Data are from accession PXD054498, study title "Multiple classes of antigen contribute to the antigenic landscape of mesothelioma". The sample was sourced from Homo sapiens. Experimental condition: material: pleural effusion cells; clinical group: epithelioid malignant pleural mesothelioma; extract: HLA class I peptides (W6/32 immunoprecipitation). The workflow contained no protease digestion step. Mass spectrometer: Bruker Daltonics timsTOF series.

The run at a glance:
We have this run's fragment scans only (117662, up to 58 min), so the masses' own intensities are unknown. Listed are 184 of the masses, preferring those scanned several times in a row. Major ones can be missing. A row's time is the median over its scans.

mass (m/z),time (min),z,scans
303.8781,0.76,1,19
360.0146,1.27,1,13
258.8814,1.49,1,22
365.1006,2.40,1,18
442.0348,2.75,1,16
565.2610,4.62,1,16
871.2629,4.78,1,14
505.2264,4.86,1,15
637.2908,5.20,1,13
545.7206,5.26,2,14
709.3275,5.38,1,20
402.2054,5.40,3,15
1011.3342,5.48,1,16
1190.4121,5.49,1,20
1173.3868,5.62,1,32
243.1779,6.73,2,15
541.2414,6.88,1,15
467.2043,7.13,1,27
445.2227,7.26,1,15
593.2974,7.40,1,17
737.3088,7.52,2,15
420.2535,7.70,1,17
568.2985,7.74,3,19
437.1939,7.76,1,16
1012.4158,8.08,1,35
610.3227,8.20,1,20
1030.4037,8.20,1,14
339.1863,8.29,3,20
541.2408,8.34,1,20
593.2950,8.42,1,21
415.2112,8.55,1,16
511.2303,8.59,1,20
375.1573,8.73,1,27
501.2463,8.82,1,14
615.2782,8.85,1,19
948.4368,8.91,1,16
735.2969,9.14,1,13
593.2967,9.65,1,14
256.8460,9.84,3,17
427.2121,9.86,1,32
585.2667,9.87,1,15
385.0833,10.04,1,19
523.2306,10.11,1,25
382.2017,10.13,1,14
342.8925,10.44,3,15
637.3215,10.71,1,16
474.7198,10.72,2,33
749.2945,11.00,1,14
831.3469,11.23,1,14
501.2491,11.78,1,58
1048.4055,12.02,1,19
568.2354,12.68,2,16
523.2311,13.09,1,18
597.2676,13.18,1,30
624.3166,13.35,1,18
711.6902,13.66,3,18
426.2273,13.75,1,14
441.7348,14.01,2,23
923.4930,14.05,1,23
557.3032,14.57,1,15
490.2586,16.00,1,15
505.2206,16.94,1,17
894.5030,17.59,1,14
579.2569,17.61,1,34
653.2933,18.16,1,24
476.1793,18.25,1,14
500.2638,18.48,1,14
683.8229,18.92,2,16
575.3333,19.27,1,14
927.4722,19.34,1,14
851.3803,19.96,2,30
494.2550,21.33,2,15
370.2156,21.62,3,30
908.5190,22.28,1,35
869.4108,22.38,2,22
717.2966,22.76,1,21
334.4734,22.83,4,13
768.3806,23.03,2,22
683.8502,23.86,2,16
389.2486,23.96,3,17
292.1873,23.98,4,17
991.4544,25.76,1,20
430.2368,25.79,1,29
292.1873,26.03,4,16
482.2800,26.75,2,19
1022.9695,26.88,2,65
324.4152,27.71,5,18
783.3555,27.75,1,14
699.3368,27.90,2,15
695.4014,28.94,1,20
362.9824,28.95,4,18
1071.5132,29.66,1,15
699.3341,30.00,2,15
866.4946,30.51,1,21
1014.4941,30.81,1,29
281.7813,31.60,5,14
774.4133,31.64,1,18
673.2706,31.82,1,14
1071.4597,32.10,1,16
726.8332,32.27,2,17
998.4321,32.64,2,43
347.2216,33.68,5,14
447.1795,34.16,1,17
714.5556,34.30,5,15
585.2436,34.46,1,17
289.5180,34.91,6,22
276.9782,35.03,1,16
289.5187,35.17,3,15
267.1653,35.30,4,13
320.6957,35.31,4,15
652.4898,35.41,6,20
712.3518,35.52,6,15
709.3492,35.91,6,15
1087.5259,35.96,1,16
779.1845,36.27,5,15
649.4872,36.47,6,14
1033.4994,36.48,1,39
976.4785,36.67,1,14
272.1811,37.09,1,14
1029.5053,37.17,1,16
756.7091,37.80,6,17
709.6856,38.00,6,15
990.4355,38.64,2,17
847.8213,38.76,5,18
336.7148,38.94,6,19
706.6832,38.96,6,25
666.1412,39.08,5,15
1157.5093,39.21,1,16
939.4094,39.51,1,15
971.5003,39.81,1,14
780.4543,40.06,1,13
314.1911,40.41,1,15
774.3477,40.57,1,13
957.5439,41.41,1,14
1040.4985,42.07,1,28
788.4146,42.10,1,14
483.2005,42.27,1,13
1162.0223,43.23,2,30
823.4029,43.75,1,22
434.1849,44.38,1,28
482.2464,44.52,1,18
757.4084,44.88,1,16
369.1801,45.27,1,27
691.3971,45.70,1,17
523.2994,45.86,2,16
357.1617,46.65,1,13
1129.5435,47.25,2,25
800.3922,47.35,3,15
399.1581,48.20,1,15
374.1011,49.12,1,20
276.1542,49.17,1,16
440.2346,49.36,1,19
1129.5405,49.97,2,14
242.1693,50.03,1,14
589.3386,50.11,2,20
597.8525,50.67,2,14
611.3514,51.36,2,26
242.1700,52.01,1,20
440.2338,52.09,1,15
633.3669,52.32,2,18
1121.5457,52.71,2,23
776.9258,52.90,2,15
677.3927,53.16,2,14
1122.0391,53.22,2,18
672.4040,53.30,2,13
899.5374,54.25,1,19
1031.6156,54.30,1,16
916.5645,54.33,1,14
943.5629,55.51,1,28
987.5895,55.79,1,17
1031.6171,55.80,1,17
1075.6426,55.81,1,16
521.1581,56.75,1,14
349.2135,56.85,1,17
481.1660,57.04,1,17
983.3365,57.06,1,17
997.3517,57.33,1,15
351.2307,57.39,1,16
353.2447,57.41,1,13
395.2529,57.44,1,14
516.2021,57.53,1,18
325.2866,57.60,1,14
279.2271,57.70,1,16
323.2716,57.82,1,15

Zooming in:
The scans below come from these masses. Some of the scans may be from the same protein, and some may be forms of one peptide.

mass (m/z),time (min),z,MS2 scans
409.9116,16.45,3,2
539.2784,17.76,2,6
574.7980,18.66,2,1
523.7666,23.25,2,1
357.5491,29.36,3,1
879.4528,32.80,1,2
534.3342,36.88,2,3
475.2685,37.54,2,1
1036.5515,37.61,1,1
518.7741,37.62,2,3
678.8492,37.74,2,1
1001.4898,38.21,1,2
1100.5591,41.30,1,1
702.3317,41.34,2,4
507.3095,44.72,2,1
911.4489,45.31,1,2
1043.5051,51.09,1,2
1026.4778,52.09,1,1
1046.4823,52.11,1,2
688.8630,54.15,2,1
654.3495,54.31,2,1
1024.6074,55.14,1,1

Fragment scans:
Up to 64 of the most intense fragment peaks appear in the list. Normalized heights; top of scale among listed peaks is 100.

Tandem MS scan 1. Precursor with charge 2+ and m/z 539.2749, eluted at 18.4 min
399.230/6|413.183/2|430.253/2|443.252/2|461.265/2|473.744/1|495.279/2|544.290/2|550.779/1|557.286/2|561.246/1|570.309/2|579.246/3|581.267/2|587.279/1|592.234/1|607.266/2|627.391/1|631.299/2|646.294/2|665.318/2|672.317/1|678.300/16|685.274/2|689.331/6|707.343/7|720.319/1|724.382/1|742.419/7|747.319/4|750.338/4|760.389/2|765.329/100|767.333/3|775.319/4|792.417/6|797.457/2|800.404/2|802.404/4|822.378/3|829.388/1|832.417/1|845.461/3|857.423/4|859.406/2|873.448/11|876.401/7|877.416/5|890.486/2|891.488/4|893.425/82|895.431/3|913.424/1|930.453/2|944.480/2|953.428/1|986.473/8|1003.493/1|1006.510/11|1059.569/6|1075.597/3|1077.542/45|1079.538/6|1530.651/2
Interpreted peaks: 607.266 [y(4)] | 678.300 [y(5) +A] | 765.329 [y(6) +S] | 893.425 [y(7) +K] | 1006.510 [y(8) +L] | 627.391 [b(6)] | 742.419 [b(7) +D] | 873.448 [b(8) +M] | 747.319 [y(6)-H2O] | 876.401 [y(7)-NH3] | 845.461 [a(8)] | 1077.542 [precursor] | 877.416 [y(7)-NH3 isotope]
Candidate peptides:
#1 ALKSARDMW | near certain
Protein: Procollagen galactosyltransferase 1 (COLGALT1, Q8NBJ5)

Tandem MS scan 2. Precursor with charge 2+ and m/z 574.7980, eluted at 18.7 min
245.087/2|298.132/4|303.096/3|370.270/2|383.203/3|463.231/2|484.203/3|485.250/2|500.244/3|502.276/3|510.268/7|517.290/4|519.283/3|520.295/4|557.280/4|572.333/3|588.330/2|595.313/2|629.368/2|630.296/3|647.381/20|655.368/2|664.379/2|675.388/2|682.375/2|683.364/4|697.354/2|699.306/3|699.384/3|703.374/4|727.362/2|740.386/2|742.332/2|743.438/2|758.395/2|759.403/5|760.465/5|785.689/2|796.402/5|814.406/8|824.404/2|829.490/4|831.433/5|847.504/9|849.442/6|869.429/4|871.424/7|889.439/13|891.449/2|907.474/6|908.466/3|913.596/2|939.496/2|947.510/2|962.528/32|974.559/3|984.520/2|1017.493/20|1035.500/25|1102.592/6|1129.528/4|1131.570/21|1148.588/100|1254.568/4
Interpreted peaks: 519.283 [y(4)] | 647.381 [y(5) +K] | 760.465 [y(6) +L] | 847.504 [y(7) +S] | 962.528 [y(8) +D] | 630.296 [b(6)] | 758.395 [b(7) +K] | 889.439 [b(8) +M] | 1017.493 [b(9) +Q] | 502.276 [y(4)-NH3] | 743.438 [y(6)-NH3] | 829.490 [y(7)-H2O] | 484.203 [b(5)-H2O] | 740.386 [b(7)-H2O] | 871.424 [b(8)-H2O] | 500.244 [b(9)-H2O++] | 1148.588 [precursor]
Candidate peptides:
#1 GEDSLKKMQL | near certain
Protein: KH domain-containing RNA-binding protein QKI (QKI, Q96PU8)

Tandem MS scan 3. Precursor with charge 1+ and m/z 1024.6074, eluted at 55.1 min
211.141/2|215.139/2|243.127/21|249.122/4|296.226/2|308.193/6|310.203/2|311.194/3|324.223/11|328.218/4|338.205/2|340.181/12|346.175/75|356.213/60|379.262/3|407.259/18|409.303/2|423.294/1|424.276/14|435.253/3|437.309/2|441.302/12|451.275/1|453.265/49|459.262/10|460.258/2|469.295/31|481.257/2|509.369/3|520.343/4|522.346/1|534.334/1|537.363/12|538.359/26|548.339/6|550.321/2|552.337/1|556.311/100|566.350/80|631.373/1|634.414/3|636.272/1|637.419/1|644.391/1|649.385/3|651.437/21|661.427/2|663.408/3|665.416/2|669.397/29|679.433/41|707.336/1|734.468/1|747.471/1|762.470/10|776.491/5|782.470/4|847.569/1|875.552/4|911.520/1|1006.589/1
Interpreted peaks: 249.122 [y(2) +VM] | 346.175 [y(3) +P] | 459.262 [y(4) +L] | 556.311 [y(5) +P] | 669.397 [y(6) +L] | 782.470 [y(7) +I] | 911.520 [y(8) +E] | 243.127 [b(2) +IE] | 356.213 [b(3) +I] | 469.295 [b(4) +L] | 566.350 [b(5) +P] | 679.433 [b(6) +L] | 776.491 [b(7) +P] | 875.552 [b(8) +V] | 451.275 [b(4)-H2O] | 548.339 [b(5)-H2O] | 661.427 [b(6)-H2O] | 215.139 [a(2)] | 328.218 [a(3)] | 441.302 [a(4)] | 538.359 [a(5)] | 651.437 [a(6)] | 847.569 [a(8)] | 1006.589 [precursor-H2O] | 211.141 [LP internal] | 308.193 [PLP internal] | 324.223 [ILP internal] | 407.259 [PLPV internal] | 437.309 [ILPL internal] | 453.265 [EILP internal] | 460.258 [y(4) isotope]
Candidate peptides:
#1 IEILPLPVM | near certain
Protein: Protein OS-9 (OS9, Q13438)

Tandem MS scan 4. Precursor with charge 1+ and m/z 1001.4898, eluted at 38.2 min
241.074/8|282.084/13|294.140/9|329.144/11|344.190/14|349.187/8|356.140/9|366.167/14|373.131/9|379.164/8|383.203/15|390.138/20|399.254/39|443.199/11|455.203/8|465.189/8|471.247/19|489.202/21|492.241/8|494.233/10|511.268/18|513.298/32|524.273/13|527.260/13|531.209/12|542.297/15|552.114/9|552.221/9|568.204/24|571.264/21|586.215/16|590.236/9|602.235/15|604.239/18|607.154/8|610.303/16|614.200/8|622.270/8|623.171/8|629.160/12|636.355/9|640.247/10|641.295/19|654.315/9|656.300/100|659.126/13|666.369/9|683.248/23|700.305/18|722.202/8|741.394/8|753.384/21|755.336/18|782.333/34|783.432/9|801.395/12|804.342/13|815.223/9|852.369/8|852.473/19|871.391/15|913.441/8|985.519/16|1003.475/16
Interpreted peaks: 399.254 [y(4)] | 513.298 [y(5) +N] | 390.138 [b(3) +EEM] | 489.202 [b(4) +V] | 700.305 [b(6) +NP] | 586.215 [b(5)-NH3] | 683.248 [b(6)-NH3] | 782.333 [b(7)-NH3] | 852.369 [b(8)-H2O]
Candidate peptides:
#1 EEMVNPVAL | near certain
Protein: 1-phosphatidylinositol 4,5-bisphosphate phosphodiesterase gamma-1 (PLCG1, P19174)

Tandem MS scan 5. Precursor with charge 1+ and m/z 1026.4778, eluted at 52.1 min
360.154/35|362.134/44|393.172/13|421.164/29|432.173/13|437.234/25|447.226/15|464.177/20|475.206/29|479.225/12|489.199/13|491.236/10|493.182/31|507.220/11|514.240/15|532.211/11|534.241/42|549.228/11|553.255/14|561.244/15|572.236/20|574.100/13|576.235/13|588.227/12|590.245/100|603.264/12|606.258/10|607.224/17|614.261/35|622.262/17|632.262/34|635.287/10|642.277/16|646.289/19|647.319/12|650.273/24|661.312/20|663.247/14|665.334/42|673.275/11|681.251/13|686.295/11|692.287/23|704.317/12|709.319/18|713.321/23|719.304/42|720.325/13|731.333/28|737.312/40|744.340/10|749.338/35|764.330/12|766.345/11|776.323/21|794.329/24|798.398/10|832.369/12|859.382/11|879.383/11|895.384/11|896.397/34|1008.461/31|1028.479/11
Interpreted peaks: 437.234 [y(4)] | 665.334 [y(6) +LD] | 362.134 [b(3) +TEM] | 475.206 [b(4) +L] | 590.245 [b(5) +D] | 737.312 [b(6) +F] | 794.329 [b(7) +G] | 895.384 [b(8) +T] | 534.241 [y(5)-H2O] | 647.319 [y(6)-H2O] | 572.236 [b(5)-H2O] | 719.304 [b(6)-H2O] | 776.323 [b(7)-H2O] | 447.226 [a(4)] | 709.319 [a(6)] | 766.345 [a(7)] | 1008.461 [precursor-H2O] | 360.154 [MLD internal] | 421.164 [DFGT internal] | 489.199 [EMLD internal] | 507.220 [MLDF internal]
Candidate peptides:
#1 TEMLDFGTL | near certain
Protein: Transmembrane protein 131 (TMEM131, Q92545)

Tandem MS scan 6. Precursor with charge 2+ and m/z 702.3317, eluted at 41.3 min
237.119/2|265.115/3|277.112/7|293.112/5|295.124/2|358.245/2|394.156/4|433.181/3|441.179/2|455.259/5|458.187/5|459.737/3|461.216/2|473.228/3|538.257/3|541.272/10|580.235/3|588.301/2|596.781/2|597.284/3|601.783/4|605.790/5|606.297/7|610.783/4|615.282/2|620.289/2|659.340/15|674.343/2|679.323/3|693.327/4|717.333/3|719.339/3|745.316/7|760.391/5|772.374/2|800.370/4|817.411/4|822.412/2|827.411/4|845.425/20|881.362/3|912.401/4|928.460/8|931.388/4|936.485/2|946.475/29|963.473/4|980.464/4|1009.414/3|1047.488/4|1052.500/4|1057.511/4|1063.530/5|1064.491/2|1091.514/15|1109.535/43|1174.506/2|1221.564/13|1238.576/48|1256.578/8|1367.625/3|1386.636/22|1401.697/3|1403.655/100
Interpreted peaks: 295.124 [y(2) +EF] | 458.187 [y(3) +Y] | 745.316 [y(5) +WT] | 931.388 [y(6) +W] | 1174.506 [y(8) +KD] | 358.245 [b(3) +KTK] | 659.340 [b(5) +DW] | 845.425 [b(6) +W] | 946.475 [b(7) +T] | 1109.535 [b(8) +Y] | 1238.576 [b(9) +E] | 277.112 [y(2)-H2O] | 455.259 [b(4)-H2O] | 827.411 [b(6)-H2O] | 928.460 [b(7)-H2O] | 1091.514 [b(8)-H2O] | 1221.564 [b(9)-NH3] | 610.783 [b(9)-H2O++] | 693.327 [precursor-H2O++] | 1403.655 [precursor] | 237.119 [TY-CO internal] | 265.115 [TY internal] | 293.112 [YE internal] | 394.156 [TYE internal] | 580.235 [WTYE internal]
Candidate peptides:
#1 KTKDWWTYEF | near certain
Protein: Protein OS-9 (OS9, Q13438)

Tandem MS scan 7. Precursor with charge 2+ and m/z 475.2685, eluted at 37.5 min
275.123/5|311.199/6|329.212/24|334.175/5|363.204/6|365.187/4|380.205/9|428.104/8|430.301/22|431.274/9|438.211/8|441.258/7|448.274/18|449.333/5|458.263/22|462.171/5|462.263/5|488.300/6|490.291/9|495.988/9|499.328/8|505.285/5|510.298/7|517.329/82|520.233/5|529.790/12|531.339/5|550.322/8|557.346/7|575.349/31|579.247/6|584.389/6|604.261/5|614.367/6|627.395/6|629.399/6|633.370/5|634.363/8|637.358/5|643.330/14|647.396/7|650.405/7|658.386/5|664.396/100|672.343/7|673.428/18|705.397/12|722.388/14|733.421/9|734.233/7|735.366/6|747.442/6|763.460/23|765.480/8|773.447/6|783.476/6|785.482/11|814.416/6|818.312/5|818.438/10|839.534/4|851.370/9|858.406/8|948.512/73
Interpreted peaks: 430.301 [y(4)] | 517.329 [y(5) +S] | 664.396 [y(6) +F] | 763.460 [y(7) +V] | 520.233 [b(5)] | 818.438 [b(8) +KLG] | 499.328 [y(5)-H2O] | 311.199 [SKL-H2O internal] | 329.212 [SKL internal] | 334.175 [VFS internal] | 363.204 [FSK internal] | 462.263 [VFSK internal]
Candidate peptides:
#1 GEVFSKLGL | near certain
Protein: Transmembrane protein 131 (TMEM131, Q92545)

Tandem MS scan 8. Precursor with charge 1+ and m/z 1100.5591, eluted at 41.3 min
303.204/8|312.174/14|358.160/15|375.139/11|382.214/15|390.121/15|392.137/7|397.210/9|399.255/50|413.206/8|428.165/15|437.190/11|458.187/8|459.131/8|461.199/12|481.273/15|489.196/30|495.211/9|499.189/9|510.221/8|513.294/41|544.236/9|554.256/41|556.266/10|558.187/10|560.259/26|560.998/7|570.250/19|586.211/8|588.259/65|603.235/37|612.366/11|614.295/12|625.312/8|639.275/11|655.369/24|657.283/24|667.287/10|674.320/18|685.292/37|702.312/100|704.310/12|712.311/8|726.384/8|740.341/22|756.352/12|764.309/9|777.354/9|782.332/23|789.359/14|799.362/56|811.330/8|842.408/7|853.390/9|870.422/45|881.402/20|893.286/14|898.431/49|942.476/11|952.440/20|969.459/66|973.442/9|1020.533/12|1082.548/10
Against scan 4, this peptide measures about 99.07 Da heavier. Recurring here: scan 4's y(4) and y(5). Moved by the same mass: scan 4's b(3) to 489.196 (b(4) here), b(4) to 588.259 (b(5) here), b(6) to 799.362 (b(7) here).
Interpreted peaks: 399.255 [y(4)] | 513.294 [y(5) +N] | 612.366 [y(6) +V] | 358.160 [b(3) +VEE] | 489.196 [b(4) +M] | 588.259 [b(5) +V] | 702.312 [b(6) +N] | 799.362 [b(7) +P] | 898.431 [b(8) +V] | 969.459 [b(9) +A] | 726.384 [y(7)-NH3] | 570.250 [b(5)-H2O] | 685.292 [b(6)-NH3] | 782.332 [b(7)-NH3] | 881.402 [b(8)-NH3] | 952.440 [b(9)-NH3] | 461.199 [a(4)] | 674.320 [a(6)] | 870.422 [a(8)] | 1082.548 [precursor-H2O]
Candidate peptides:
#1 VEEMVNPVAL | near certain
Protein: 1-phosphatidylinositol 4,5-bisphosphate phosphodiesterase gamma-1 (PLCG1, P19174)

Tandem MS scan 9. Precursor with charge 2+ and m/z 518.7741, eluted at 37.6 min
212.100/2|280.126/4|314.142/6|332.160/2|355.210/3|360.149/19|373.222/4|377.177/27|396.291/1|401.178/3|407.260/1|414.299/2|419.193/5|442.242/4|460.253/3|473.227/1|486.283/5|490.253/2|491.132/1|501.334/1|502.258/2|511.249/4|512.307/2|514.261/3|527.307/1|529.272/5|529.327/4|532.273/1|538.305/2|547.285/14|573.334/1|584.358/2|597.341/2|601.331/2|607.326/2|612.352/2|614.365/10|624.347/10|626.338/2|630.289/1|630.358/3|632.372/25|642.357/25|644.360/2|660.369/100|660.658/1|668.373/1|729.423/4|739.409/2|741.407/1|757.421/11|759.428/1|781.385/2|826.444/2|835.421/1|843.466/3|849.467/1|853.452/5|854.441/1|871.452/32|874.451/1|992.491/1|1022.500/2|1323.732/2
Interpreted peaks: 280.126 [y(2) +NF] | 377.177 [y(3) +P] | 490.253 [y(4) +L] | 373.222 [b(3) +KLM] | 460.253 [b(4) +S] | 547.285 [b(5) +S] | 660.369 [b(6) +L] | 757.421 [b(7) +P] | 871.452 [b(8) +N] | 360.149 [y(3)-NH3] | 473.227 [y(4)-NH3] | 355.210 [b(3)-H2O] | 442.242 [b(4)-H2O] | 529.272 [b(5)-H2O] | 642.357 [b(6)-H2O] | 739.409 [b(7)-H2O] | 853.452 [b(8)-H2O] | 854.441 [b(8)-NH3] | 632.372 [a(6)] | 729.423 [a(7)] | 843.466 [a(8)] | 212.100 [PN internal] | 332.160 [LMS internal] | 419.193 [LMSS internal]
Candidate peptides:
#1 KLMSSLPNF | near certain
Protein: KH domain-containing RNA-binding protein QKI (QKI, Q96PU8)

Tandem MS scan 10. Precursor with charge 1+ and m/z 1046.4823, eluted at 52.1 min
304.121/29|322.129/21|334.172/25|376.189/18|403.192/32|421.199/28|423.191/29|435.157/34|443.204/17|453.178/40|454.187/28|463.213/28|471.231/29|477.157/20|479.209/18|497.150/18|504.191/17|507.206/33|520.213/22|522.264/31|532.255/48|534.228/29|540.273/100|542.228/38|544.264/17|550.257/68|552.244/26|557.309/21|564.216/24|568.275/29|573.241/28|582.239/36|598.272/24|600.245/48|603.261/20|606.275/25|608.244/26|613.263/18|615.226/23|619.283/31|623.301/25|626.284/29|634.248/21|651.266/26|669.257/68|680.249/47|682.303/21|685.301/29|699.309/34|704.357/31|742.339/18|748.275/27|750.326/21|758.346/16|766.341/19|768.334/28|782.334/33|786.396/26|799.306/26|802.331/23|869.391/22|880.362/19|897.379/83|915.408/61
Interpreted peaks: 479.209 [y(4)] | 626.284 [y(5) +F] | 334.172 [b(3) +FVS] | 421.199 [b(4) +S] | 568.275 [b(5) +F] | 699.309 [b(6) +M] | 915.408 [b(8) +SE] | 608.244 [y(5)-H2O] | 782.334 [y(7)-H2O] | 403.192 [b(4)-H2O] | 550.257 [b(5)-H2O] | 768.334 [b(7)-H2O] | 897.379 [b(8)-H2O] | 540.273 [a(5)] | 453.178 [SSFM internal]
Candidate peptides:
#1 FVSSFMSEL | near certain
Protein: Mini-chromosome maintenance complex-binding protein (MCMBP, Q9BTE3)

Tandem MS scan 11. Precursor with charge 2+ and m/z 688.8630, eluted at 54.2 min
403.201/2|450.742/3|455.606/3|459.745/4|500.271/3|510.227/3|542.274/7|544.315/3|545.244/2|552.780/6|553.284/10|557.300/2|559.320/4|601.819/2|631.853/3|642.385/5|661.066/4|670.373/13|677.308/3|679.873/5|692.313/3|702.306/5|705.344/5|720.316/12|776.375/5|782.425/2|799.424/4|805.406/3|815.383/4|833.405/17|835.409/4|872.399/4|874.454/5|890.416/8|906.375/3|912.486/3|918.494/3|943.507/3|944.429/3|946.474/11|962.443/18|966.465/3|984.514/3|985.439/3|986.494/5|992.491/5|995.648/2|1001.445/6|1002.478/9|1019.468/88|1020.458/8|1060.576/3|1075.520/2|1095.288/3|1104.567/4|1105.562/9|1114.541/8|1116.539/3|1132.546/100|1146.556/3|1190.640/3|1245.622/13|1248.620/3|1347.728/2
Interpreted peaks: 544.315 [y(5)] | 1190.640 [y(10)] | 720.316 [b(6)] | 833.405 [b(7) +L] | 962.443 [b(8) +E] | 1019.468 [b(9) +G] | 510.227 [b(9)++] | 1132.546 [b(10) +I] | 1245.622 [b(11) +L] | 702.306 [b(6)-H2O] | 815.383 [b(7)-H2O] | 944.429 [b(8)-H2O] | 1001.445 [b(9)-H2O] | 1114.541 [b(10)-H2O] | 692.313 [a(6)] | 805.406 [a(7)] | 679.873 [precursor-H2O++] | 500.271 [EKEL internal] | 1020.458 [b(9) isotope]
Candidate peptides:
#1 GEFEKELEGILL | very likely
Protein: Protein OS-9 (OS9, Q13438)

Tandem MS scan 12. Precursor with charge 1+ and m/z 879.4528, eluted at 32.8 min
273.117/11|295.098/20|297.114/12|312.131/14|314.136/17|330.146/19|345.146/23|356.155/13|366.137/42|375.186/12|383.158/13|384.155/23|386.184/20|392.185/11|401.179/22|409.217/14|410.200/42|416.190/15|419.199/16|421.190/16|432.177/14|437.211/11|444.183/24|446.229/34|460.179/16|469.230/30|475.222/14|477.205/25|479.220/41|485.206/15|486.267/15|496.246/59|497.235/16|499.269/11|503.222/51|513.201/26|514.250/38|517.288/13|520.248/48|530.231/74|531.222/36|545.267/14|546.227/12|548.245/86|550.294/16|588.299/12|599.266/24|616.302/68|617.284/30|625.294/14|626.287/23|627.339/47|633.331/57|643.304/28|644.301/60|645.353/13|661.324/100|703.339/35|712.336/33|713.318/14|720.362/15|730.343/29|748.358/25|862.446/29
Interpreted peaks: 517.288 [y(6)] | 645.353 [y(7) +Q] | 477.205 [b(5)] | 548.245 [b(6) +A] | 661.324 [b(7) +L] | 748.358 [b(8) +S] | 627.339 [y(7)-H2O] | 460.179 [b(5)-NH3] | 530.231 [b(6)-H2O] | 531.222 [b(6)-NH3] | 644.301 [b(7)-NH3] | 730.343 [b(8)-H2O] | 520.248 [a(6)] | 633.331 [a(7)] | 720.362 [a(8)] | 273.117 [SQG internal]
Candidate peptides:
#1 FSQGGALSL | near certain
Protein: Acyl-protein thioesterase 1 (LYPLA1, O75608) (or a close relative)

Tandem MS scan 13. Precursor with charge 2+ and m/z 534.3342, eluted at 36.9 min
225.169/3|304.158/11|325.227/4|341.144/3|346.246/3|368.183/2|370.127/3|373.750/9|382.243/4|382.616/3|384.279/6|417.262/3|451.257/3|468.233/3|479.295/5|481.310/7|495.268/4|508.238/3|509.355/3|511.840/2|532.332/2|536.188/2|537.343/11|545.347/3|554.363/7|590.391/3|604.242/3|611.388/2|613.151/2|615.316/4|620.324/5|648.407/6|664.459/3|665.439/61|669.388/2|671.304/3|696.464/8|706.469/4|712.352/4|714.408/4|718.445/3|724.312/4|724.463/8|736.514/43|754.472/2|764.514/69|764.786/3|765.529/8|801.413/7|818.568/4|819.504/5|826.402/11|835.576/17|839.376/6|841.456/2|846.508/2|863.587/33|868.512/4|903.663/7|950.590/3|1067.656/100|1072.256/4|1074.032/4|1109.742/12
Interpreted peaks: 304.158 [y(2) +VW] | 537.343 [b(5)] | 665.439 [b(6) +K] | 764.514 [b(7) +V] | 863.587 [b(8) +V] | 648.407 [b(6)-NH3] | 373.750 [b(7)-H2O++] | 509.355 [a(5)] | 736.514 [a(7)] | 835.576 [a(8)] | 1067.656 [precursor] | 382.243 [PGKV internal] | 481.310 [PGKVV internal] | 765.529 [b(7) isotope]
Candidate peptides:
#1 RLLPGKVVW | very likely
Protein: Calpain-6 (CAPN6, Q9Y6Q1)

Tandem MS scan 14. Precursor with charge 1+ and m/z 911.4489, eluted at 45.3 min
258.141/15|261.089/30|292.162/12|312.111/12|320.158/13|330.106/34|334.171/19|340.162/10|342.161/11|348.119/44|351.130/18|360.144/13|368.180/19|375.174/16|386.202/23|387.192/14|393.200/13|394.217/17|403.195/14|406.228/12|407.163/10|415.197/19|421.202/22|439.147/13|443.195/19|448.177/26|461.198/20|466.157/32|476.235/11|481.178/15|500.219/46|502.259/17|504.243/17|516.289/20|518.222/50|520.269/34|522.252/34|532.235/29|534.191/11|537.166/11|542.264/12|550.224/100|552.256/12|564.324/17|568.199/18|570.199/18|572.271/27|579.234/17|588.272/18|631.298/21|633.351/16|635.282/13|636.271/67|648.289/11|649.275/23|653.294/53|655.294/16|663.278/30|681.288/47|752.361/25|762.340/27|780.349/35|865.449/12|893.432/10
Interpreted peaks: 394.217 [y(3) +YVL] | 564.324 [y(5) +LG] | 261.089 [b(2) +ME] | 348.119 [b(3) +S] | 461.198 [b(4) +L] | 518.222 [b(5) +G] | 681.288 [b(6) +Y] | 780.349 [b(7) +V] | 633.351 [y(6)-H2O] | 443.195 [b(4)-H2O] | 500.219 [b(5)-H2O] | 663.278 [b(6)-H2O] | 762.340 [b(7)-H2O] | 653.294 [a(6)] | 752.361 [a(7)] | 893.432 [precursor-H2O] | 258.141 [SLG internal] | 320.158 [GYV internal] | 334.171 [LGY internal] | 421.202 [SLGY internal]
Candidate peptides:
#1 MESLGYVL | near certain
Protein: Casein kinase I isoform alpha (CSNK1A1, P48729)

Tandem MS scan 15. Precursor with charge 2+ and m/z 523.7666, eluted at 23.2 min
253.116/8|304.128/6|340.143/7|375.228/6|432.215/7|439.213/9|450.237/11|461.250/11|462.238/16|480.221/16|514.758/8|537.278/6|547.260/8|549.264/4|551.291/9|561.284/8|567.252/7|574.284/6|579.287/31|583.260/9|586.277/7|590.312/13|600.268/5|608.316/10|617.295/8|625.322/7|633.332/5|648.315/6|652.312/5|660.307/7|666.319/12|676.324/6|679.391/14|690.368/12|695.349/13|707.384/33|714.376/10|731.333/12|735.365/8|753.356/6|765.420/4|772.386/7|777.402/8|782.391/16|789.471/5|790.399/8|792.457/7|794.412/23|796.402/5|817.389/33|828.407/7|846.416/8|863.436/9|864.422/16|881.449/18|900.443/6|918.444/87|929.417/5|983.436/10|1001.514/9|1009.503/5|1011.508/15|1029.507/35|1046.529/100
Interpreted peaks: 253.116 [y(2) +SF] | 340.143 [y(3) +S] | 439.213 [y(4) +V] | 586.277 [y(5) +F] | 714.376 [y(6) +K] | 817.389 [y(7) +C] | 918.444 [y(8) +T] | 461.250 [b(4)] | 608.316 [b(5) +F] | 707.384 [b(6) +V] | 794.412 [b(7) +S] | 881.449 [b(8) +S] | 590.312 [b(5)-H2O] | 690.368 [b(6)-NH3] | 777.402 [b(7)-NH3] | 863.436 [b(8)-H2O] | 864.422 [b(8)-NH3] | 432.215 [b(8)-H2O++] | 679.391 [a(6)] | 514.758 [precursor-H2O++] | 1046.529 [precursor] | 480.221 [TCKF internal]
Candidate peptides:
#1 KTCKFVSSF | near certain
Protein: Mini-chromosome maintenance complex-binding protein (MCMBP, Q9BTE3)

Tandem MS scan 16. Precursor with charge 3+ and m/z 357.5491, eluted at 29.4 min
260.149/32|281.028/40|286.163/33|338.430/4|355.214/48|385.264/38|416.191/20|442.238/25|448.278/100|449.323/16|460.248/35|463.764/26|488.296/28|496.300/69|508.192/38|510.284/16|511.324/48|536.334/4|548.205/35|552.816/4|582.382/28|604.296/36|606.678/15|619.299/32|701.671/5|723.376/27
Interpreted peaks: no assignments
Candidate peptides: unidentified

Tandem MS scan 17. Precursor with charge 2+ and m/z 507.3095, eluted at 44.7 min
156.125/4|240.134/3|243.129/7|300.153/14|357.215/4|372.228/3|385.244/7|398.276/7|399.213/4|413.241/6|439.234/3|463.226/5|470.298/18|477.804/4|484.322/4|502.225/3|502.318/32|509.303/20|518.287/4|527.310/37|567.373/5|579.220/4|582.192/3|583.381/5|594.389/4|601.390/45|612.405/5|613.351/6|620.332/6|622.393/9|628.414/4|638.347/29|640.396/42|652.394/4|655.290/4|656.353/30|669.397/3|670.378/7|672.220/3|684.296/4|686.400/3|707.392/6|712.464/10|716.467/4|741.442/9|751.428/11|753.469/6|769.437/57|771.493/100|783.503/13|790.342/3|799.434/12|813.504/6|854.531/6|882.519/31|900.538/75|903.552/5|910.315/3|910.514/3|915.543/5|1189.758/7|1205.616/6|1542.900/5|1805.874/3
Interpreted peaks: 502.318 [y(4)] | 601.390 [y(5) +V] | 771.493 [y(7) +GL] | 900.538 [y(8) +E] | 243.129 [b(2) +IE] | 300.153 [b(3) +G] | 413.241 [b(4) +L] | 640.396 [b(6) +VK] | 769.437 [b(7) +E] | 882.519 [b(8) +L] | 583.381 [y(5)-H2O] | 753.469 [y(7)-H2O] | 622.393 [b(6)-H2O] | 751.428 [b(7)-H2O] | 385.244 [a(4)] | 612.405 [a(6)] | 741.442 [a(7)] | 854.531 [a(8)] | 357.215 [VKE internal] | 398.276 [GLVK internal] | 470.298 [LVKE internal]
Candidate peptides:
#1 IEGLVKELL | near certain
Protein: Protein OS-9 (OS9, Q13438)

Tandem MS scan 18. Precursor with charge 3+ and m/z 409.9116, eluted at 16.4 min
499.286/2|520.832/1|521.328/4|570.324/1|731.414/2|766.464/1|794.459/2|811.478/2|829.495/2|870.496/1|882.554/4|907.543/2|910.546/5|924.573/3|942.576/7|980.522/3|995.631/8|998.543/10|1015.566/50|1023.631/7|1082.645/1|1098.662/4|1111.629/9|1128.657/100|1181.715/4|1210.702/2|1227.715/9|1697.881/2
Interpreted peaks: 731.414 [y(5)] | 1015.566 [y(7) +QR] | 1128.657 [y(8) +I] | 910.546 [b(7)] | 1023.631 [b(8) +L] | 870.496 [y(6)-NH3] | 998.543 [y(7)-NH3] | 499.286 [y(7)-H2O++] | 1111.629 [y(8)-NH3] | 882.554 [a(7)] | 995.631 [a(8)] | 1227.715 [precursor]
Candidate peptides:
#1 VIQRKRELW | near certain
Protein: Protein PET100 homolog, mitochondrial (PET100, P0DJ07)

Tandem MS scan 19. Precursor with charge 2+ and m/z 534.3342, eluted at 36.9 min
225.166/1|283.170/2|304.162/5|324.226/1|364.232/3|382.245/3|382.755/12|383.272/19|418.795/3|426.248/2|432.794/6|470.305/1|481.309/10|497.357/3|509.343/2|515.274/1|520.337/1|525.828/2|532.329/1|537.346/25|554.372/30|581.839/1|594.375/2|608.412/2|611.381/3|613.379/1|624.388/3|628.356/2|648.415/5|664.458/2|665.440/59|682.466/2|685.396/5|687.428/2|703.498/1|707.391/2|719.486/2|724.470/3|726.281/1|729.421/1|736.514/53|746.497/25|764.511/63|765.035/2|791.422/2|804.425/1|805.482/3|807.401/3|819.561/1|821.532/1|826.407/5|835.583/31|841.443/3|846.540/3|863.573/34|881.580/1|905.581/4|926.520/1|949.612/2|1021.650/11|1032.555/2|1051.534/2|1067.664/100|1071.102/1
The same precursor as scan 13 and at about the same time. The peaks in common include scan 13's b(5), b(6), b(7), b(8) and y(2).
Interpreted peaks: 304.162 [y(2) +VW] | 685.396 [y(6)] | 383.272 [b(3) +RLL] | 537.346 [b(5) +PG] | 665.440 [b(6) +K] | 764.511 [b(7) +V] | 382.755 [b(7)++] | 863.573 [b(8) +V] | 648.415 [b(6)-NH3] | 746.497 [b(7)-H2O] | 846.540 [b(8)-NH3] | 509.343 [a(5)] | 736.514 [a(7)] | 835.583 [a(8)] | 1067.664 [precursor] | 283.170 [PGK internal] | 324.226 [LLP internal] | 382.245 [PGKV internal] | 481.309 [PGKVV internal]
Candidate peptides:
#1 RLLPGKVVW | near certain
Protein: Calpain-6 (CAPN6, Q9Y6Q1)

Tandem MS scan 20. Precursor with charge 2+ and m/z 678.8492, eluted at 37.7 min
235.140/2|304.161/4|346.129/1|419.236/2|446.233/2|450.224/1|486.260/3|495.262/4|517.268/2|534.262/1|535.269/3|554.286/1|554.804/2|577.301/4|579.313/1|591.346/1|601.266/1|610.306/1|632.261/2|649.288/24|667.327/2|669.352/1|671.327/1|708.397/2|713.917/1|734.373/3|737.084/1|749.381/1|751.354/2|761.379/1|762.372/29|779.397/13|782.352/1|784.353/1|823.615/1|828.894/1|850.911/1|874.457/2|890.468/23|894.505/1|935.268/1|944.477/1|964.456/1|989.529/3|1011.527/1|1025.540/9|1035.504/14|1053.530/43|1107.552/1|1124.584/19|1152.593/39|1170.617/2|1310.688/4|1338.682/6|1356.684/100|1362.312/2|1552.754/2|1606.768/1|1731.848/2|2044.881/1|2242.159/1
Interpreted peaks: 304.161 [y(2) +VW] | 708.397 [y(5) +LKY] | 419.236 [b(3) +RVY] | 534.262 [b(4) +D] | 649.288 [b(5) +D] | 762.372 [b(6) +L] | 890.468 [b(7) +K] | 1053.530 [b(8) +Y] | 1152.593 [b(9) +V] | 577.301 [y(4)-H2O] | 632.261 [b(5)-NH3] | 734.373 [a(6)] | 1025.540 [a(8)] | 1124.584 [a(9)] | 1356.684 [precursor]
Candidate peptides:
#1 RVYDDLKYVW | near certain
Protein: N-acylglucosamine 2-epimerase (RENBP, P51606)

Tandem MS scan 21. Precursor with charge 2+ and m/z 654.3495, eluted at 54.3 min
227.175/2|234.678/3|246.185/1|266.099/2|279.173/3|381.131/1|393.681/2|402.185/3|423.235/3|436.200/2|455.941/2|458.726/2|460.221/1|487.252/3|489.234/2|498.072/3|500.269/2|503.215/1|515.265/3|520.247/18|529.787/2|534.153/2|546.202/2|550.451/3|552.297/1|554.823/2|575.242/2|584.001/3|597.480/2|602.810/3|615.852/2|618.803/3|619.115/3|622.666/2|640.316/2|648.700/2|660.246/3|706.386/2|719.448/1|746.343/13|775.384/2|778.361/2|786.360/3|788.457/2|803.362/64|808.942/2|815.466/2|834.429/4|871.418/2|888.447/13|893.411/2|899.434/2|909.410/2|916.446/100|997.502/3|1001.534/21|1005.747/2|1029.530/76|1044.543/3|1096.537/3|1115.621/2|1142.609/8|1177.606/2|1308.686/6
Interpreted peaks: 788.457 [y(7)] | 520.247 [b(4)] | 746.343 [b(6) +PE] | 803.362 [b(7) +G] | 402.185 [b(7)++] | 916.446 [b(8) +I] | 458.726 [b(8)++] | 1029.530 [b(9) +L] | 515.265 [b(9)++] | 1142.609 [b(10) +L] | 888.447 [a(8)] | 1001.534 [a(9)] | 227.175 [IL internal]
Candidate peptides:
#1 RTFDPEGILLF | very likely
Protein: Growth arrest-specific protein 6 (GAS6, Q14393)

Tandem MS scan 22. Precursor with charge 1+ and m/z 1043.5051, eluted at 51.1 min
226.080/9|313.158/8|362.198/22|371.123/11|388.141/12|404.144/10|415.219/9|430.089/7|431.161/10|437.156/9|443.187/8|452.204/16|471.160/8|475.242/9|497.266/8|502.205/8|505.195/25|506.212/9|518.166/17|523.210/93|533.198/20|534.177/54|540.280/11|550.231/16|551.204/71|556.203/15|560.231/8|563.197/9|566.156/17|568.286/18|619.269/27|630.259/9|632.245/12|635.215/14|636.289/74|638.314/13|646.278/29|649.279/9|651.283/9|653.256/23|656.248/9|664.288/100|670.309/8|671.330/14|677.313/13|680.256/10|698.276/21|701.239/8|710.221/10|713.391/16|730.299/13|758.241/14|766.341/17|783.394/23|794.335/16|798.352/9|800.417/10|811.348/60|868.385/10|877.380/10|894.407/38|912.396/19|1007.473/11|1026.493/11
Interpreted peaks: 713.391 [y(6)] | 800.417 [y(7) +S] | 388.141 [b(4)] | 551.204 [b(5) +Y] | 664.288 [b(6) +I] | 811.348 [b(7) +F] | 912.396 [b(8) +T] | 362.198 [y(3)-H2O] | 371.123 [b(4)-NH3] | 533.198 [b(5)-H2O] | 534.177 [b(5)-NH3] | 646.278 [b(6)-H2O] | 794.335 [b(7)-NH3] | 894.407 [b(8)-H2O] | 523.210 [a(5)] | 636.289 [a(6)] | 1026.493 [precursor-NH3] | 437.156 [ESGY internal]
Candidate peptides:
#1 NESGYIFTL | near certain
Protein: Transmembrane protein 131 (TMEM131, Q92545)

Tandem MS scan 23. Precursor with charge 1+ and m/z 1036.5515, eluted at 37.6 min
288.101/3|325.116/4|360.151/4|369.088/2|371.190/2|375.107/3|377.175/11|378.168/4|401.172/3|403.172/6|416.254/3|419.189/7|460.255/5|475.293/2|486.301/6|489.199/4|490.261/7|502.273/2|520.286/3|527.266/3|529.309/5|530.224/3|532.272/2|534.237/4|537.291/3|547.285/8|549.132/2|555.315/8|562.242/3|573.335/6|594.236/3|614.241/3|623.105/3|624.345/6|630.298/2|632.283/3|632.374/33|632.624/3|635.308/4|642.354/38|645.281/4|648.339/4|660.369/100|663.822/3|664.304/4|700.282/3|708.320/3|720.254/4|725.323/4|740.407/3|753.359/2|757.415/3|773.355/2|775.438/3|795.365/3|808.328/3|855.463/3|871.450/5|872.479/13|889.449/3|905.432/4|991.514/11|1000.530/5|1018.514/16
The same neutral mass as scan 9, at another charge and at about the same time. Shared peaks include scan 9's b(4), b(5), b(6), b(7), b(8), y(3) and y(4).
Interpreted peaks: 377.175 [y(3) +PNF] | 490.261 [y(4) +L] | 795.365 [y(7) +MSS] | 460.255 [b(4)] | 547.285 [b(5) +S] | 660.369 [b(6) +L] | 757.415 [b(7) +P] | 871.450 [b(8) +N] | 642.354 [b(6)-H2O] | 740.407 [b(7)-NH3] | 632.374 [a(6)] | 1018.514 [precursor-H2O] | 419.189 [LMSS internal]
Candidate peptides:
#1 KLMSSLPNF | near certain
Protein: KH domain-containing RNA-binding protein QKI (QKI, Q96PU8)

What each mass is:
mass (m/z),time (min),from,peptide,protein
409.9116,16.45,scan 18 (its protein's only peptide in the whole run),VIQRKRELW,PET100 (rests on one peptide)
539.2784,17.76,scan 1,ALKSARDMW,COLGALT1
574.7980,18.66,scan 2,GEDSLKKMQL,QKI
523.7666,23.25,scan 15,KTCKFVSSF,MCMBP
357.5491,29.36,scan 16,unknown,-
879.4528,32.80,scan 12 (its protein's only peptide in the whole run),FSQGGALSL,LYPLA1 (or a close relative) (rests on one peptide)
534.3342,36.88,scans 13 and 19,RLLPGKVVW,CAPN6
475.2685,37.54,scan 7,GEVFSKLGL,TMEM131
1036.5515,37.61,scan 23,KLMSSLPNF,QKI
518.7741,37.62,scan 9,KLMSSLPNF,QKI
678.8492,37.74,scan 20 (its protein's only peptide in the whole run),RVYDDLKYVW,RENBP (rests on one peptide)
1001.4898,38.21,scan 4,EEMVNPVAL,PLCG1
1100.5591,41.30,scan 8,VEEMVNPVAL,PLCG1
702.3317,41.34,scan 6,KTKDWWTYEF,OS9
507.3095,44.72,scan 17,IEGLVKELL,OS9
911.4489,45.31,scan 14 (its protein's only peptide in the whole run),MESLGYVL,CSNK1A1 (rests on one peptide)
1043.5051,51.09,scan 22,NESGYIFTL,TMEM131
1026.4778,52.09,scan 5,TEMLDFGTL,TMEM131
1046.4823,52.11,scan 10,FVSSFMSEL,MCMBP
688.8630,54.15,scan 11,GEFEKELEGILL,OS9
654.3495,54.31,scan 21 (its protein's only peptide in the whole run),RTFDPEGILLF,GAS6 (rests on one peptide)
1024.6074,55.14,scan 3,IEILPLPVM,OS9

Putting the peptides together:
- Scans 2, 9 and 23: 2 peptides of KH domain-containing RNA-binding protein QKI (QKI, Q96PU8). These scans cover residues 26-34 and 185-194 of its 341 residues.
- Scans 3, 6, 11 and 17: 4 peptides of Protein OS-9 (OS9, Q13438). These scans cover residues 43-51, 113-122, 434-445 and 572-580 of its 667 residues.
- Scans 4 and 8: 2 peptides of 1-phosphatidylinositol 4,5-bisphosphate phosphodiesterase gamma-1 (PLCG1, P19174). These scans cover residues 846-855 of its 1290 residues.
- Scans 5, 7 and 22: 3 peptides of Transmembrane protein 131 (TMEM131, Q92545). These scans cover residues 326-334, 495-503 and 1735-1743 of its 1883 residues.
- Scans 10 and 15: 2 peptides of Mini-chromosome maintenance complex-binding protein (MCMBP, Q9BTE3). These scans cover residues 332-344 of its 642 residues.